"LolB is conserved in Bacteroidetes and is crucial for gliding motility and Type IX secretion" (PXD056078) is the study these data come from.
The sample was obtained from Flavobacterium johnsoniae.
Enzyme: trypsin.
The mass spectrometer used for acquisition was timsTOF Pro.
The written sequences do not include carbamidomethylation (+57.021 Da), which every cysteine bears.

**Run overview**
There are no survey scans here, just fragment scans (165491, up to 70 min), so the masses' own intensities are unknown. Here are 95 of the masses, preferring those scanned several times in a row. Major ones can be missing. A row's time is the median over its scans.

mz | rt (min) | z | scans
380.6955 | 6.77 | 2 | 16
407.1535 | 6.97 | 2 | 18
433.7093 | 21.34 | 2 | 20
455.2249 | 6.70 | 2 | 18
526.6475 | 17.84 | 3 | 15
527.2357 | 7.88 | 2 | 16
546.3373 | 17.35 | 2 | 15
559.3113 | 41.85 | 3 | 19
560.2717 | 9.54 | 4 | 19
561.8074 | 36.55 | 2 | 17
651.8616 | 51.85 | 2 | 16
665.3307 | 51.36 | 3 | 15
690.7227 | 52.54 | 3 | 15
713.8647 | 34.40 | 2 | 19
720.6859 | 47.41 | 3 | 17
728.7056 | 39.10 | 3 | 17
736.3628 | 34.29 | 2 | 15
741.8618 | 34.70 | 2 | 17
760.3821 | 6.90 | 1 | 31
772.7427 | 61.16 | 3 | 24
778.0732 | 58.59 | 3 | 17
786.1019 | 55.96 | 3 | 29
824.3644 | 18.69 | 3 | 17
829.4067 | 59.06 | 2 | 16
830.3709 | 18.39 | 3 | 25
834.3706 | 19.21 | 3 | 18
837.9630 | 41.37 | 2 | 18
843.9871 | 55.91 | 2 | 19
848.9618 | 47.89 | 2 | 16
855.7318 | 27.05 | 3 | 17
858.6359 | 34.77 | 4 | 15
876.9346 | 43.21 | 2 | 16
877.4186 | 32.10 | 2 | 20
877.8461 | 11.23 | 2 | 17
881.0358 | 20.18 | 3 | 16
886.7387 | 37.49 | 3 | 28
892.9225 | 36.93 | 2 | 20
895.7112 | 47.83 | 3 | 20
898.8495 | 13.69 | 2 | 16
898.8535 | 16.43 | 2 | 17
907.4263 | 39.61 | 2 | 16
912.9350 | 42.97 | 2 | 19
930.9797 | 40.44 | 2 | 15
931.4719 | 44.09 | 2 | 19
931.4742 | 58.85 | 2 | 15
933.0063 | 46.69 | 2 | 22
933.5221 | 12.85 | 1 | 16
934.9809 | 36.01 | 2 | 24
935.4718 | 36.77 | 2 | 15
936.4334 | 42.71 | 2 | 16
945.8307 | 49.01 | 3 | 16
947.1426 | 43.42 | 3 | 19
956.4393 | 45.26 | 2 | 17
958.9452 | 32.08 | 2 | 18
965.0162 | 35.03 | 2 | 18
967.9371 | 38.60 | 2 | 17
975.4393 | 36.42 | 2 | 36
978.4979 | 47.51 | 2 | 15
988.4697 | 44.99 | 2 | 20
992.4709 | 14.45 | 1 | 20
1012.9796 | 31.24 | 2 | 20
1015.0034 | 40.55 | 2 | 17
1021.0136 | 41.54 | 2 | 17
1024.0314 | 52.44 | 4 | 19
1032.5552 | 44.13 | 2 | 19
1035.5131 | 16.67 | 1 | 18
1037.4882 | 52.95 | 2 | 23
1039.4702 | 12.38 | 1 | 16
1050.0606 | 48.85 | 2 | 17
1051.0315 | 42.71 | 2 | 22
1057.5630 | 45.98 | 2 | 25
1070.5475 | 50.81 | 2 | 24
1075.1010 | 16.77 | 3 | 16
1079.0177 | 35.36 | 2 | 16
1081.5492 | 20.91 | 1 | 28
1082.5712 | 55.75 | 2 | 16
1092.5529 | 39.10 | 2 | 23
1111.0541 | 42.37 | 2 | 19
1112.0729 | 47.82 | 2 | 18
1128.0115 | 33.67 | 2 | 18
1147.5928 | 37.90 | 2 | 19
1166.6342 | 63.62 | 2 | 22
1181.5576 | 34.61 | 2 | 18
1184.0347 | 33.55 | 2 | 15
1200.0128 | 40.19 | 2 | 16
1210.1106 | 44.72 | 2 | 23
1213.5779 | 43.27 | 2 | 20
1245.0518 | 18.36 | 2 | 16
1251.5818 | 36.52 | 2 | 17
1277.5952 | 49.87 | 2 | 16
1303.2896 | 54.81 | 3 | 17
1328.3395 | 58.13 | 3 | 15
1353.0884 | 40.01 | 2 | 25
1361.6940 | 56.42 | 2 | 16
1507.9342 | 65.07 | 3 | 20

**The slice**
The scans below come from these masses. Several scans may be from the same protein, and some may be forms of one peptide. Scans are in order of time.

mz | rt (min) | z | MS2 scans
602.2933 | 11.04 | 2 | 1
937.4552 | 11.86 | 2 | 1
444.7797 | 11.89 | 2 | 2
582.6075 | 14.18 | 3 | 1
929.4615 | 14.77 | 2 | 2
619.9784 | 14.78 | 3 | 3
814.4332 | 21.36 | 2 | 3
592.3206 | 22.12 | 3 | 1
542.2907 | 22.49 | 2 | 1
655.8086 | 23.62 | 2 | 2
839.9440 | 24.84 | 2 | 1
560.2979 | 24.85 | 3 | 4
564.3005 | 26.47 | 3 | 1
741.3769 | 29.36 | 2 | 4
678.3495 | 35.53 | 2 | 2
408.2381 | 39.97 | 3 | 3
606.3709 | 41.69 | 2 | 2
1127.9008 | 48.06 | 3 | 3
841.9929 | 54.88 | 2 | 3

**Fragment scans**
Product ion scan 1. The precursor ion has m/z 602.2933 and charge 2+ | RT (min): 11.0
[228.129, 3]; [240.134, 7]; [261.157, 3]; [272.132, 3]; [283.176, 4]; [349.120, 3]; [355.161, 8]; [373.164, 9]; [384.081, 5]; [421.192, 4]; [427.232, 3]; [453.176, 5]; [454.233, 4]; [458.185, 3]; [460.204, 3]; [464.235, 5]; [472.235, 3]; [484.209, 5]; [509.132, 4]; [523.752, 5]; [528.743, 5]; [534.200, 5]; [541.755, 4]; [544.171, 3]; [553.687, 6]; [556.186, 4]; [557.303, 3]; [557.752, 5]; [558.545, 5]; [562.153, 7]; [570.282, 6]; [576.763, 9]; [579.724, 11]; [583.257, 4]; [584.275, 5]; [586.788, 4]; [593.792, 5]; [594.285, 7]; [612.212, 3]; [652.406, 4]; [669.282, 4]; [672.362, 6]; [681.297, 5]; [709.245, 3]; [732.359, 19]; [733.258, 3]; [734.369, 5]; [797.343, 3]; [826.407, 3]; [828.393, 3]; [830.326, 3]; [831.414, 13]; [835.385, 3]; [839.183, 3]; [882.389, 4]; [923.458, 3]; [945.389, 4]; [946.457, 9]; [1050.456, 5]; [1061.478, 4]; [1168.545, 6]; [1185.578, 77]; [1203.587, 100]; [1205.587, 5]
Assignments: y2 (261.157); y6 (732.359); y7 (831.414); y8 (946.457); b4 (472.235); b2-H2O (240.134); b3-H2O (355.161); b4-H2O (454.233); prec-NH3²⁺ (593.792); prec (1203.587)
Possible sequences:
1) EKDVENDLNK [fairly high]

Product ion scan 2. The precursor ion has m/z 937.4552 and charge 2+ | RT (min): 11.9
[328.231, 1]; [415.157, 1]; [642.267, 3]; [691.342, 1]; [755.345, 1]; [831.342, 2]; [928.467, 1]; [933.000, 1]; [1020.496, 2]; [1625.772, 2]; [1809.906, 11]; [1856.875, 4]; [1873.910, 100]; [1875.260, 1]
Assignments: y11 (1020.496); b7 (642.267); b8 (755.345); prec-H2O²⁺ (928.467); prec (1873.910)
Possible sequences:
1) TM[+15.9949]GHAGAIVGGSDDTAAAKK [low]

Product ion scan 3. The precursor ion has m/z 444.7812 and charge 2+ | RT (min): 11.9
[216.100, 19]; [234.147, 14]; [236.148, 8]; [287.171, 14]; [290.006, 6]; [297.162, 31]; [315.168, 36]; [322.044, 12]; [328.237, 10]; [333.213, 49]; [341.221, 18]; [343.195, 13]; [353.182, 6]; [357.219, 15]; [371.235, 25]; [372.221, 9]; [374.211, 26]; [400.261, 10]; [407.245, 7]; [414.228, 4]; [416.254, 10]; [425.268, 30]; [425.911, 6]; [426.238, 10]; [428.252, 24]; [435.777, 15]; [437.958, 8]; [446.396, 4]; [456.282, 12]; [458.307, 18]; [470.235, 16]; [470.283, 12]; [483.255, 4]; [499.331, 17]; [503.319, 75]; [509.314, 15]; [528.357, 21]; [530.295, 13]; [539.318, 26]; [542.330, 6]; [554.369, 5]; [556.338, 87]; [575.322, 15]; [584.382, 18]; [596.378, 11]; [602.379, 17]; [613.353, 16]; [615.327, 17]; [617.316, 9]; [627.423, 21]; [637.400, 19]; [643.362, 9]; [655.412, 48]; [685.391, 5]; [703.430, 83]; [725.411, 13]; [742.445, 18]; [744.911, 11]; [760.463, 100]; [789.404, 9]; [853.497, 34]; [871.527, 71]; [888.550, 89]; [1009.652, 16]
Assignments: y2 (234.147); y3 (333.213); y5 (503.319); y6 (602.379); y7 (703.430); y8 (760.463); b3 (287.171); b6 (556.338); b7 (655.412); b8 (742.445); y6-H2O (584.382); y8-NH3²⁺ (372.221); b5-NH3 (426.238); b6-NH3 (539.318); b7-H2O (637.400); b8-NH3 (725.411); prec-H2O²⁺ (435.777); prec (888.550); int GTVG (315.168)
Possible sequences:
1) KGTVGIVSK [high]

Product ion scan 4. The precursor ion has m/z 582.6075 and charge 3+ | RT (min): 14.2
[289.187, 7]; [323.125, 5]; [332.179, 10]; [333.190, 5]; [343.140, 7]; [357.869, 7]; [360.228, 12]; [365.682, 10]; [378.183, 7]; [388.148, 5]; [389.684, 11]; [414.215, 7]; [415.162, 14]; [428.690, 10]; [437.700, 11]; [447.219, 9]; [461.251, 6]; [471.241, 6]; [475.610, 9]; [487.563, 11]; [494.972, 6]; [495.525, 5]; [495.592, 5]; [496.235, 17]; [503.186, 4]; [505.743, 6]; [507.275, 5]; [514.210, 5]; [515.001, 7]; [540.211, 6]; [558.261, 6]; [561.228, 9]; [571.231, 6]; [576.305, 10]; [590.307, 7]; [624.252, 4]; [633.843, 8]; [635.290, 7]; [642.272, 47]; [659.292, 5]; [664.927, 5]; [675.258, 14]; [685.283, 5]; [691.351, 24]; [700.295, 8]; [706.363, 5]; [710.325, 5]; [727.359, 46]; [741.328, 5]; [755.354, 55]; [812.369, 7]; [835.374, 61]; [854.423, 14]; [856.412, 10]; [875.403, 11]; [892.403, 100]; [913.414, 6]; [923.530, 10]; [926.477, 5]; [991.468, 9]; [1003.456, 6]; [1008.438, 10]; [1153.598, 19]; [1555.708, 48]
Assignments: y3 (289.187); y4 (360.228); y6 (576.305); y8²⁺ (389.684); y9 (835.374); y10 (892.403); y11 (991.468); y11²⁺ (496.235); b5 (514.210); b6 (571.231); b7 (642.272); b8 (755.354); b8²⁺ (378.183); b9 (854.423); y10-H2O²⁺ (437.700); b7-H2O (624.252); b8-CH4SO (691.351); b10-H2O²⁺ (447.219); a8 (727.359)
Possible sequences:
1) TM[+15.9949]GHAGAIVGGSDDTAAAK [high]

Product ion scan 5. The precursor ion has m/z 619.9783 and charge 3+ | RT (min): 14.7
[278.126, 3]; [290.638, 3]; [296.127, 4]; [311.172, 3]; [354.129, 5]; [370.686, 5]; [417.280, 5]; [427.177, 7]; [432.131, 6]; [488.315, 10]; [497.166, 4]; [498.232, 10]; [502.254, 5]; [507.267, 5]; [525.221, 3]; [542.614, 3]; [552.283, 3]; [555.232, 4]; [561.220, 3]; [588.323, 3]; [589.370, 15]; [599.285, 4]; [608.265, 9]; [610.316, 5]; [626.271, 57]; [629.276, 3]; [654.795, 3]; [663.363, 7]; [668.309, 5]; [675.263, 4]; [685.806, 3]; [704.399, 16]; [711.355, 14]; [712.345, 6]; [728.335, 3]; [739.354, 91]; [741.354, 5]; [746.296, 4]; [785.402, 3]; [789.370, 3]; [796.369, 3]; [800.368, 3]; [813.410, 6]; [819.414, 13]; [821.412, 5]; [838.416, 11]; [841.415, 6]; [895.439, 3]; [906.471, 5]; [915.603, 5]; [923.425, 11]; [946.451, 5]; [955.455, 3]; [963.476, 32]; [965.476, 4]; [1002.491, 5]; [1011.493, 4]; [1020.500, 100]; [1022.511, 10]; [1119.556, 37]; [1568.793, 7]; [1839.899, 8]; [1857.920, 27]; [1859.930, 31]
Assignments: y4 (417.280); y5 (488.315); y6 (589.370); y7 (704.399); y8 (819.414); y10 (963.476); y11 (1020.500); y12 (1119.556); y17 (1568.793); y18²⁺ (813.410); y18³⁺ (542.614); b4 (427.177); b6 (555.232); b6²⁺ (278.126); b7 (626.271); b8 (739.354); b9 (838.416); b10 (895.439); b15²⁺ (685.806); y10-NH3 (946.451); y11-H2O (1002.491); b7-H2O (608.265); a8 (711.355)
Possible sequences:
1) TMGHAGAIVGGSDDTAAAKK [high]

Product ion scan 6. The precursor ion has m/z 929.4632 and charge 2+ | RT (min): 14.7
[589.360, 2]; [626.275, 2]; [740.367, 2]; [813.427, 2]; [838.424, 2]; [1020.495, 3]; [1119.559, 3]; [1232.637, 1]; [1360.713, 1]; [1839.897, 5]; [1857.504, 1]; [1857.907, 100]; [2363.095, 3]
Same neutral mass as scan 5, at another charge and at about the same time. Recurring here: scan 5's b7, b9, y6, y11, y12 and y18²⁺.
Assignments: y6 (589.360); y11 (1020.495); y12 (1119.559); y13 (1232.637); y15 (1360.713); y18²⁺ (813.427); b7 (626.275); b9 (838.424); prec (1857.907)
Possible sequences:
1) TMGHAGAIVGGSDDTAAAKK [fairly high]

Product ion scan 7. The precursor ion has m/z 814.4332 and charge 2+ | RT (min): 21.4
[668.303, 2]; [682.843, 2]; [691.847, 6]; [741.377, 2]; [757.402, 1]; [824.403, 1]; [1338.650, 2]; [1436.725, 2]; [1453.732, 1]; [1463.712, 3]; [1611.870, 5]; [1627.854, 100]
Assignments: y13²⁺ (757.402); b7 (668.303); b8 (824.403); b13²⁺ (691.847); b14²⁺ (741.377); b13-H2O²⁺ (682.843); prec (1627.854)
Possible sequences:
1) GGTSHLDRPVFNTVK [fairly high]

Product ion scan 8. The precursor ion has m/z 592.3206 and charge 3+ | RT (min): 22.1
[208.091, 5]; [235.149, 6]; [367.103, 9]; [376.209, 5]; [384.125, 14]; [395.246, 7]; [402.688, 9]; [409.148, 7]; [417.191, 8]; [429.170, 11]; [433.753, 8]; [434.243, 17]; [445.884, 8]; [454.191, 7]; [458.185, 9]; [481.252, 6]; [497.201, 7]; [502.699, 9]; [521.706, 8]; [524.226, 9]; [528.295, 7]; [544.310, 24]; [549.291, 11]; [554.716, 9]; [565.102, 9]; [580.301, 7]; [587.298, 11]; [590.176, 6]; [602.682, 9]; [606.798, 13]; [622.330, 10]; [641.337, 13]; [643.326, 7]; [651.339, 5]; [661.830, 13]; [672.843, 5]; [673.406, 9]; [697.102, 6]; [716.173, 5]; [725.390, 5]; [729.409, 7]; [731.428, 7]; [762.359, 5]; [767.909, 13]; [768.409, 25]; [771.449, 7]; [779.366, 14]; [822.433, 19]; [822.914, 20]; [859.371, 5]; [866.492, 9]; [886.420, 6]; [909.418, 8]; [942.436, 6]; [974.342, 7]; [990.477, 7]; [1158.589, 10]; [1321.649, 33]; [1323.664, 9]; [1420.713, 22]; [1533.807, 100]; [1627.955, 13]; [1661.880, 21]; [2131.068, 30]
Assignments: y5 (544.310); y8 (866.492); y8²⁺ (433.753); y10 (1158.589); y11 (1321.649); y12 (1420.713); y13 (1533.807); y14 (1661.880); y14-H2O²⁺ (822.433); y14-NH3²⁺ (822.914)
Possible sequences:
1) LQIVYYEHGKPQTAK [high]

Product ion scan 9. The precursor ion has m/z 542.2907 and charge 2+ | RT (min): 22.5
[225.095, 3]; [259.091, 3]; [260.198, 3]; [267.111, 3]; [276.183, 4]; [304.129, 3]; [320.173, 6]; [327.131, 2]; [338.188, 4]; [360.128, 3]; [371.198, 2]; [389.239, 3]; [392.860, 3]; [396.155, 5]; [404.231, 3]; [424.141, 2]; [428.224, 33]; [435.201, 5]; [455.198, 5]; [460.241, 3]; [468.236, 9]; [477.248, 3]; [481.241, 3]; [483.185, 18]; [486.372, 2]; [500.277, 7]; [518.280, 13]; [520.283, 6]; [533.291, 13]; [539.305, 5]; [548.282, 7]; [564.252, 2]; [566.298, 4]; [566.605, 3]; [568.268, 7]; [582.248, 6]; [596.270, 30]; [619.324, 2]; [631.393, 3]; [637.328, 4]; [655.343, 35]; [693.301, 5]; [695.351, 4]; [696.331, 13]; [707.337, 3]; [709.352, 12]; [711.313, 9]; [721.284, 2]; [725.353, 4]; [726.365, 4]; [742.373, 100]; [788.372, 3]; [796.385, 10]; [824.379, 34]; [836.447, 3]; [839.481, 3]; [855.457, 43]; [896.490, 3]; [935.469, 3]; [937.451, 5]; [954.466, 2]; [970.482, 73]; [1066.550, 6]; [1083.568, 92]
Assignments: y2 (260.198); y3 (389.239); y4 (518.280); y5 (655.343); y6 (742.373); y7 (855.457); y7²⁺ (428.224); y8 (970.482); b5 (566.298); b7 (824.379); b8 (937.451); y4-H2O (500.277); y5-H2O (637.328); y6-NH3 (725.353); b5-H2O (548.282); a7 (796.385); prec-H2O²⁺ (533.291); prec (1083.568); int EE (259.091); int HE (267.111); int SHEE (483.185)
Possible sequences:
1) LDISHEELK [high]

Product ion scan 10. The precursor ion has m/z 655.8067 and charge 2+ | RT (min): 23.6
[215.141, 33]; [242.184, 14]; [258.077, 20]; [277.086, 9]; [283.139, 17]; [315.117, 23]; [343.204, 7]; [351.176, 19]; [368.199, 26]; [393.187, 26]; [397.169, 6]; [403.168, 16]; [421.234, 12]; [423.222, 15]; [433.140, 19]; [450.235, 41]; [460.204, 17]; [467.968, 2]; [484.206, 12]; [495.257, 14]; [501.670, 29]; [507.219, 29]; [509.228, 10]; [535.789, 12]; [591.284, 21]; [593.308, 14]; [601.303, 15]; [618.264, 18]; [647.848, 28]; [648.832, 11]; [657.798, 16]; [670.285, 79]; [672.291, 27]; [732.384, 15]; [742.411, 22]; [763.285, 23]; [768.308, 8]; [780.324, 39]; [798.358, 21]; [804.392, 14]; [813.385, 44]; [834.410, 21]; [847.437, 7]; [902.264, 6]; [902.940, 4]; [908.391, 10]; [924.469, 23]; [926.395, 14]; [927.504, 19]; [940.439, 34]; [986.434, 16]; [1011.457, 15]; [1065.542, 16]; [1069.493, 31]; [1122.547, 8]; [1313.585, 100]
Assignments: y3 (393.187); y4 (507.219); y5 (670.285); y6 (798.358); y8 (1011.457); y10²⁺ (591.284); b7 (804.392); y6-H2O (780.324); b4-NH3 (397.169); b5-H2O (495.257); a2 (215.141)
Possible sequences:
1) EIGNVQYNMDK [high]

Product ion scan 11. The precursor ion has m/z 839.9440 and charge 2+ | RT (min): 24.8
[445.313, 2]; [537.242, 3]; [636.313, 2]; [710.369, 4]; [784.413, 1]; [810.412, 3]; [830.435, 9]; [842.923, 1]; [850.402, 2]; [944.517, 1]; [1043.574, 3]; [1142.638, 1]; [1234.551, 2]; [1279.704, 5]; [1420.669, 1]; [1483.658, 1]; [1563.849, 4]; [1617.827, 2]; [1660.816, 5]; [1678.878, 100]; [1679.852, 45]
Assignments: y4 (445.313); y9 (944.517); y10 (1043.574); y11 (1142.638); y12 (1279.704); y15 (1563.849); b5 (537.242); b6 (636.313); b8 (850.402); b12 (1234.551); prec (1678.878)
Possible sequences:
1) DNGIHVVDSPAEIGKK [fairly high]

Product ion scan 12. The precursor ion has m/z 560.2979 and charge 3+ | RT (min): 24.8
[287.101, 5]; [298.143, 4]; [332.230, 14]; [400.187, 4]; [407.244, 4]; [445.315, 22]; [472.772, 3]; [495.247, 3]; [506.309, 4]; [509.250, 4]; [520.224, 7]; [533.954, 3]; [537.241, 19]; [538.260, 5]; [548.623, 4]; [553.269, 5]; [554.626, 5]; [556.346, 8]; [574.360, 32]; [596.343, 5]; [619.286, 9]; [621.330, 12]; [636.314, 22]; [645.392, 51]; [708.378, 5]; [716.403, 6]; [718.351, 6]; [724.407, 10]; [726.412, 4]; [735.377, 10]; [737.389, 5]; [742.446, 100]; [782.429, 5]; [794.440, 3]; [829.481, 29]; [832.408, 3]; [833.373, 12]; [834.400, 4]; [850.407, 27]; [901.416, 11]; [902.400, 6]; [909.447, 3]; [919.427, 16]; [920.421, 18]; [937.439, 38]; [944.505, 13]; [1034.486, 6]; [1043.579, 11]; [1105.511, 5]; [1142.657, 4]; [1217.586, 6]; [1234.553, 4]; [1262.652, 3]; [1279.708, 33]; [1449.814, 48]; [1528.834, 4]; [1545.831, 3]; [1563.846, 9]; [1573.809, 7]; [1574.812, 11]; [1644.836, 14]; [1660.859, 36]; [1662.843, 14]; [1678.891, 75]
Same neutral mass as scan 11, at another charge and at about the same time. Shared peaks include that scan's b8, b12, y4, y9, y10, y11, y12 and y15.
Assignments: y3 (332.230); y4 (445.315); y5 (574.360); y6 (645.392); y7 (742.446); y8 (829.481); y9 (944.505); y10 (1043.579); y11 (1142.657); y12 (1279.708); y14 (1449.814); y15 (1563.846); y15²⁺ (782.429); b3 (287.101); b4 (400.187); b5 (537.241); b6 (636.314); b7 (735.377); b8 (850.407); b9 (937.439); b10 (1034.486); b11 (1105.511); b11²⁺ (553.269); b12 (1234.553); y5-H2O (556.346); y12-NH3 (1262.652); y14-H2O²⁺ (716.403); y15-H2O (1545.831); b5-NH3 (520.224); b6-NH3 (619.286); b7-NH3 (718.351); b8-H2O (832.408); b8-NH3 (833.373); b9-H2O (919.427); b9-NH3 (920.421); a5 (509.250); a9 (909.447); prec-NH3³⁺ (554.626); int PAE (298.143); int GIHV (407.244); int PAEIGK (596.343)
Possible sequences:
1) DNGIHVVDSPAEIGKK [high]

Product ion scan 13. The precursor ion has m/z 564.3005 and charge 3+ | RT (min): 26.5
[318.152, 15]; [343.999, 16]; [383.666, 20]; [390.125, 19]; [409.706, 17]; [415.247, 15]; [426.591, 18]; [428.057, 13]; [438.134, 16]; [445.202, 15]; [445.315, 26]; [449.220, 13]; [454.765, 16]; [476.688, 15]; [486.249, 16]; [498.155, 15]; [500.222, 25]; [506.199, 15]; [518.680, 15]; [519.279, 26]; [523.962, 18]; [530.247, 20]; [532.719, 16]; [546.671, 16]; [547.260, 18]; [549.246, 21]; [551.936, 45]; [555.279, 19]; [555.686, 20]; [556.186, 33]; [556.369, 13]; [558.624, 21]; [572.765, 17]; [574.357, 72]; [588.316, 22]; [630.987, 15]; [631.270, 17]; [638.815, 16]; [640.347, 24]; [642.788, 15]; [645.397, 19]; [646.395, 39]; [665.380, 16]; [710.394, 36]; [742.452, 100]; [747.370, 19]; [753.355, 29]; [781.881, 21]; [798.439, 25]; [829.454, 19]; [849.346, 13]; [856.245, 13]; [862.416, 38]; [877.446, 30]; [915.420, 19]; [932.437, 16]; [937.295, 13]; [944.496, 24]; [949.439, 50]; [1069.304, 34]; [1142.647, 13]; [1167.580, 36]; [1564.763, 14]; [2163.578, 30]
Assignments: y4 (445.315); y5 (574.357); y6 (645.397); y7 (742.452); y8²⁺ (415.247); y9 (944.496); y11 (1142.647); b5 (547.260); y6 13C (646.395)
Possible sequences:
1) DNGIFVVDSPAEIGKK at M+2 [medium]
2) DN[+0.9840]GIFVVDSPAEIGKK at M+1 [very low]
Either deamidation, or the instrument picked a heavier isotope.

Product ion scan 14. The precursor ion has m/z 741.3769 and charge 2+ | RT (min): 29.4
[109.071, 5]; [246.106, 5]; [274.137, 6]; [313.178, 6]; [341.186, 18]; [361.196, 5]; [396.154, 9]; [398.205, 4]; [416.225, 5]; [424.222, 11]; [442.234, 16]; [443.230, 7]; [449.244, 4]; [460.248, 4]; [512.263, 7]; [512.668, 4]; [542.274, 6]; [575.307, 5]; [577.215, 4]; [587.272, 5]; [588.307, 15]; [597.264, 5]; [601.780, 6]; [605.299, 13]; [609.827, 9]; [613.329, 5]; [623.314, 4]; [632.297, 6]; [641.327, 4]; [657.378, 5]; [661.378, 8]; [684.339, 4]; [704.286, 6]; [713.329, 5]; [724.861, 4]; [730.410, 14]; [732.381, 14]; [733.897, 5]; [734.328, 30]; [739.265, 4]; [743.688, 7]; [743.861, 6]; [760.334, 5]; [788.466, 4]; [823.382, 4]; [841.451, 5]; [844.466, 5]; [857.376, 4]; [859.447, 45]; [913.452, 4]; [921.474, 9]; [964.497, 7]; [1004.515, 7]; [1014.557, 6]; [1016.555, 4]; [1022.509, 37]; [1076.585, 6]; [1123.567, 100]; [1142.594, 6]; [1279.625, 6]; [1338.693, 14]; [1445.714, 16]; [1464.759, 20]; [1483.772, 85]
Assignments: y7 (730.410); y8 (859.447); y9 (1022.509); y10 (1123.567); b3 (246.106); b5 (460.248); b6 (623.314); b8 (823.382); y8-H2O (841.451); y9-H2O (1004.515); y11-H2O²⁺ (609.827); b4-H2O (341.186); b5-H2O (442.234); b6-H2O (605.299); b7-H2O (734.328); prec-H2O²⁺ (732.381)
Possible sequences:
1) SGTLTYEAADQVVK [fairly high]

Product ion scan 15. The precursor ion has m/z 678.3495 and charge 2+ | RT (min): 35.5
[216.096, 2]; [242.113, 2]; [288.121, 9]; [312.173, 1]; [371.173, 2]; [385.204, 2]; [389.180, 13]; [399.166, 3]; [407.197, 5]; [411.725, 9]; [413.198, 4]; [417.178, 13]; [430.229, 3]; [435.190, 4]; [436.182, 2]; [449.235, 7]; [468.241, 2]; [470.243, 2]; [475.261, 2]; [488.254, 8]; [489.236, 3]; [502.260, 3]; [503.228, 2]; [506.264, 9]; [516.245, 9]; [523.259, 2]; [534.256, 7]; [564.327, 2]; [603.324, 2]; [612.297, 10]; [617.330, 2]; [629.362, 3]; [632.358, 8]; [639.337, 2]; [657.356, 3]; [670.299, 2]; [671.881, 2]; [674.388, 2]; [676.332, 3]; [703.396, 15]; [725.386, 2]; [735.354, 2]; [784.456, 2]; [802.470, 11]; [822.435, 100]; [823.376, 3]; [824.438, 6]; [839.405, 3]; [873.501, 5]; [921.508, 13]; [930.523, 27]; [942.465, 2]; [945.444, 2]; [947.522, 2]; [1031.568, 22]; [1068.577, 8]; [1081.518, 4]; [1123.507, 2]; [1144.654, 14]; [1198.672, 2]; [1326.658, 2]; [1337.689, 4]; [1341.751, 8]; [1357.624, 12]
Assignments: y5 (449.235); y6 (612.297); y7 (725.386); y8 (822.435); y8²⁺ (411.725); y9 (921.508); y10 (1068.577); b3 (288.121); b4 (435.190); b5 (534.256); b4-H2O (417.178); b5-H2O (516.245); a4 (407.197); a5 (506.264)
Possible sequences:
1) EGTFVPLYGASSK [high]

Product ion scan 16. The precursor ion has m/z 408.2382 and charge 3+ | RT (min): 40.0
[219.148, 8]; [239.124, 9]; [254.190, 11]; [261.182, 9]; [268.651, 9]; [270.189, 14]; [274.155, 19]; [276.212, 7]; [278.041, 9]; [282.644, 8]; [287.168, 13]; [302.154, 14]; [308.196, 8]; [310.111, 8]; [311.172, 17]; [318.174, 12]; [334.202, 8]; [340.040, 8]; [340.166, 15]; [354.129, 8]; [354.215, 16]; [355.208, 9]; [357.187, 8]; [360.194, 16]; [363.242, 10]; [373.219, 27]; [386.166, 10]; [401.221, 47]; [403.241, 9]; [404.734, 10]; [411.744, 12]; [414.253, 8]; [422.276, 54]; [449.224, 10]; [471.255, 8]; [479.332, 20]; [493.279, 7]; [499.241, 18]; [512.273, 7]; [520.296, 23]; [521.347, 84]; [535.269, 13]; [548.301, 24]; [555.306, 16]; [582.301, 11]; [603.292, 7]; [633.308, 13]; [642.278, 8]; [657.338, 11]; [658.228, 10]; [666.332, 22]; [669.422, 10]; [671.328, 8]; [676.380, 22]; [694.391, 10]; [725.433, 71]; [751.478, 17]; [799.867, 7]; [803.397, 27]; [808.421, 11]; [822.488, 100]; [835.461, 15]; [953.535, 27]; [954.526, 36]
Assignments: y3 (422.276); y4 (521.347); y6 (725.433); y7 (822.488); y7²⁺ (411.744); y8 (953.535); b4 (401.221); b6 (555.306); y7-NH3²⁺ (403.241); int GIM (302.154); int PGFVFK (676.380)
Possible sequences:
1) VGIMPGFVFKK [high]

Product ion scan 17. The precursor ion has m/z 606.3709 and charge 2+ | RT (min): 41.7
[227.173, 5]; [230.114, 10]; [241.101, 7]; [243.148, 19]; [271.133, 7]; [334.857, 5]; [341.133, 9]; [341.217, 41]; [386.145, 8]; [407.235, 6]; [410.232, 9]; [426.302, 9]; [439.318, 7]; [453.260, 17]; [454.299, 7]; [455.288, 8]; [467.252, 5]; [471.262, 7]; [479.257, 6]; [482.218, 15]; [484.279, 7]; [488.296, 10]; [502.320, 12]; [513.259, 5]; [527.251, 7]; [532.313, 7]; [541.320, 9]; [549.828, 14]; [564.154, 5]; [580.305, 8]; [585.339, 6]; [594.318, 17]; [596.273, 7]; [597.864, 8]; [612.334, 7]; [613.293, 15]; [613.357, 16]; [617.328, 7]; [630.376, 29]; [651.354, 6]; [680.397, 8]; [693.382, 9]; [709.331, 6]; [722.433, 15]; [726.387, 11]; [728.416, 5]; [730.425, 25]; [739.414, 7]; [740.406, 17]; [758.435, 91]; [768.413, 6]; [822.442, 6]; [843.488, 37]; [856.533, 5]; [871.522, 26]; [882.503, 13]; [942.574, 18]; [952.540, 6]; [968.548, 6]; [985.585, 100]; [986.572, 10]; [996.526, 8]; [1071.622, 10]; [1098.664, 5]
Assignments: y4 (502.320); y5 (630.376); y6 (758.435); y7 (871.522); y9 (1098.664); y9²⁺ (549.828); b2 (227.173); b3 (341.217); b4 (454.299); b8 (952.540); y5-NH3 (613.357); y8-NH3 (968.548); y8-H2O²⁺ (484.279); y9-NH3²⁺ (541.320); b6-NH3 (693.382); b7-NH3 (822.442); a4 (426.302); prec-NH3²⁺ (597.864)
Possible sequences:
1) ILNIQQELLK [high]

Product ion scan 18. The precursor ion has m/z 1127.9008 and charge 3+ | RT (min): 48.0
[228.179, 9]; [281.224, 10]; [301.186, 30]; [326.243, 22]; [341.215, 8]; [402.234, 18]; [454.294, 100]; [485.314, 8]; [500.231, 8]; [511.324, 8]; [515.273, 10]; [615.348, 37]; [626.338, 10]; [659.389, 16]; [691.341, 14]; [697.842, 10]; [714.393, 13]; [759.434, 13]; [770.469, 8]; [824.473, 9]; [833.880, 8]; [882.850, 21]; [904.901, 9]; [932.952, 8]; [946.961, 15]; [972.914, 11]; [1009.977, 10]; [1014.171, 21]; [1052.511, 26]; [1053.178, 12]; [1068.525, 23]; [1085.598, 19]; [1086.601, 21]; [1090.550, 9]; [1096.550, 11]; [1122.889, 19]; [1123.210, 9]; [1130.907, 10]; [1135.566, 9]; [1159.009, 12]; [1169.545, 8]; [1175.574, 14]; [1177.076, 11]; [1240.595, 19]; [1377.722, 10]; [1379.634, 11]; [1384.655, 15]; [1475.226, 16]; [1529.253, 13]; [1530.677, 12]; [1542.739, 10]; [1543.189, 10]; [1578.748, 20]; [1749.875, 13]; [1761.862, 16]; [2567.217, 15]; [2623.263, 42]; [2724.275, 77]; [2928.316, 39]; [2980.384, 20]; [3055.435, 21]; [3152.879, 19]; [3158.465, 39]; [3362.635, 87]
Assignments: y3 (301.186); y4 (402.234); y7 (615.348); y12 (1085.598); y14 (1377.722); y17 (1749.875); y21²⁺ (1096.550); y23²⁺ (1175.574); y26 (2623.263); y27 (2724.275); y31³⁺ (1052.511); b3 (326.243); b4 (454.294); b5 (511.324); b7 (759.434); int IVQ (341.215); y12 13C (1086.601)
Possible sequences:
1) IIVQGFTGSEGTFHASQMIEYGTNVVGGVTPGK [fairly high]

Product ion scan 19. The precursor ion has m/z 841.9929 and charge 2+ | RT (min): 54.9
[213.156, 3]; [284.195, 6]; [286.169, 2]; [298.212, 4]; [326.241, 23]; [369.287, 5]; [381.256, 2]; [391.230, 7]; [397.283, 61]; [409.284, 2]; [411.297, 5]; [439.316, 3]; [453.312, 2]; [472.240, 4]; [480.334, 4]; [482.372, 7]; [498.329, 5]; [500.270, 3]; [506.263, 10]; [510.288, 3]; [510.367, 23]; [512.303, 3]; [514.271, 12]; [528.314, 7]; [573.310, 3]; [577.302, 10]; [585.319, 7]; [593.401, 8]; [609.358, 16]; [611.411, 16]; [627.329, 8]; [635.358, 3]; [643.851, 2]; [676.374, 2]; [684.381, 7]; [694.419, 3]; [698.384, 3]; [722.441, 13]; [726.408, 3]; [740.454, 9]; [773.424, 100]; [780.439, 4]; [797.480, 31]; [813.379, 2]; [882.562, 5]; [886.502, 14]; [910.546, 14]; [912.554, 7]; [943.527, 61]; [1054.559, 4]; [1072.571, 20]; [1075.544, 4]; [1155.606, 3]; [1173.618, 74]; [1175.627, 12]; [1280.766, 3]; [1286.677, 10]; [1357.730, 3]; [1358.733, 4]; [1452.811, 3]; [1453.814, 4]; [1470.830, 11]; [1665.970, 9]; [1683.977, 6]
Assignments: y3 (391.230); y4 (506.263); y5 (577.302); y6 (676.374); y7 (773.424); y8 (886.502); y9 (943.527); y10 (1072.571); y11 (1173.618); y12 (1286.677); y12²⁺ (643.851); y13 (1357.730); y14 (1470.830); b2 (213.156); b3 (326.241); b4 (397.283); b5 (510.367); b6 (611.411); b7 (740.454); b8 (797.480); b9 (910.546); y10-H2O (1054.559); y11-H2O (1155.606); y14-H2O (1452.811); y14-NH3 (1453.814); b6-H2O (593.401); b7-H2O (722.441); a4 (369.287); a5 (482.372); a9 (882.562); int IIA (298.212); int IIAI (411.297); y13 13C (1358.733)
Possible sequences:
1) VIIAITEGIPVADMIK [high]

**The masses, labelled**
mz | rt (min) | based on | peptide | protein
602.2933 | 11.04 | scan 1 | EKDVENDLNK | Glutamyl-tRNA synthetase (A0A1M5RKQ5)
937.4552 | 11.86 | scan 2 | TM[+15.9949]GHAGAIVGGSDDTAAAKK (uncertain) | sucD, if the peptide is right
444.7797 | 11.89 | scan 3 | KGTVGIVSK | sucD
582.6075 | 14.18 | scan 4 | TM[+15.9949]GHAGAIVGGSDDTAAAK | sucD
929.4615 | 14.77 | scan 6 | TMGHAGAIVGGSDDTAAAKK | sucD
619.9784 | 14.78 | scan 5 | TMGHAGAIVGGSDDTAAAKK | sucD
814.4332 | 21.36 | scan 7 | GGTSHLDRPVFNTVK | sucD
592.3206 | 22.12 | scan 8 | LQIVYYEHGKPQTAK | Glutamyl-tRNA synthetase (A0A1M5RKQ5)
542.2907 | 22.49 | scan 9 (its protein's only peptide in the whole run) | LDISHEELK | YetF C-terminal domain-containing protein (A0A1M5PD30) (rests on one peptide)
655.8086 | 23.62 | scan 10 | EIGNVQYNMDK | Glutamyl-tRNA synthetase (A0A1M5RKQ5)
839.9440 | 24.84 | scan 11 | DNGIHVVDSPAEIGKK | sucD
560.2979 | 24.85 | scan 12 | DNGIHVVDSPAEIGKK | sucD
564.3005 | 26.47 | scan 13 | DNGIFVVDSPAEIGKK at M+2 (uncertain) | a variant or close relative of sucD
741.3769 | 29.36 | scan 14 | SGTLTYEAADQVVK | sucD
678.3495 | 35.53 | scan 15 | EGTFVPLYGASSK | Formylglycine-generating enzyme, required for sulfatase activity, contains SUMF1/FGE domain (A0A1M5NXV8)
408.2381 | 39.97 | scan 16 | VGIMPGFVFKK | sucD
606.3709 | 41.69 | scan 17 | ILNIQQELLK | Glutamyl-tRNA synthetase (A0A1M5RKQ5)
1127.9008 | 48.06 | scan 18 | IIVQGFTGSEGTFHASQMIEYGTNVVGGVTPGK | sucD
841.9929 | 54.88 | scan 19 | VIIAITEGIPVADMIK | sucD

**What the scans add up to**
- Scans 1, 8, 10 and 17: 4 peptides of Glutamyl-tRNA synthetase (SAMN05444388_108184, A0A1M5RKQ5). These scans cover residues 418-432, 718-727, 846-856 and 1055-1064 of its 1130 residues.
- Scans 3, 4, 5, 6, 7, 11, 12, 13, 14, 16, 18 and 19: 10 peptides of Succinate--CoA ligase [ADP-forming] subunit alpha (sucD, A5FFV4) or of its close relatives. Scan 2 may belong here too.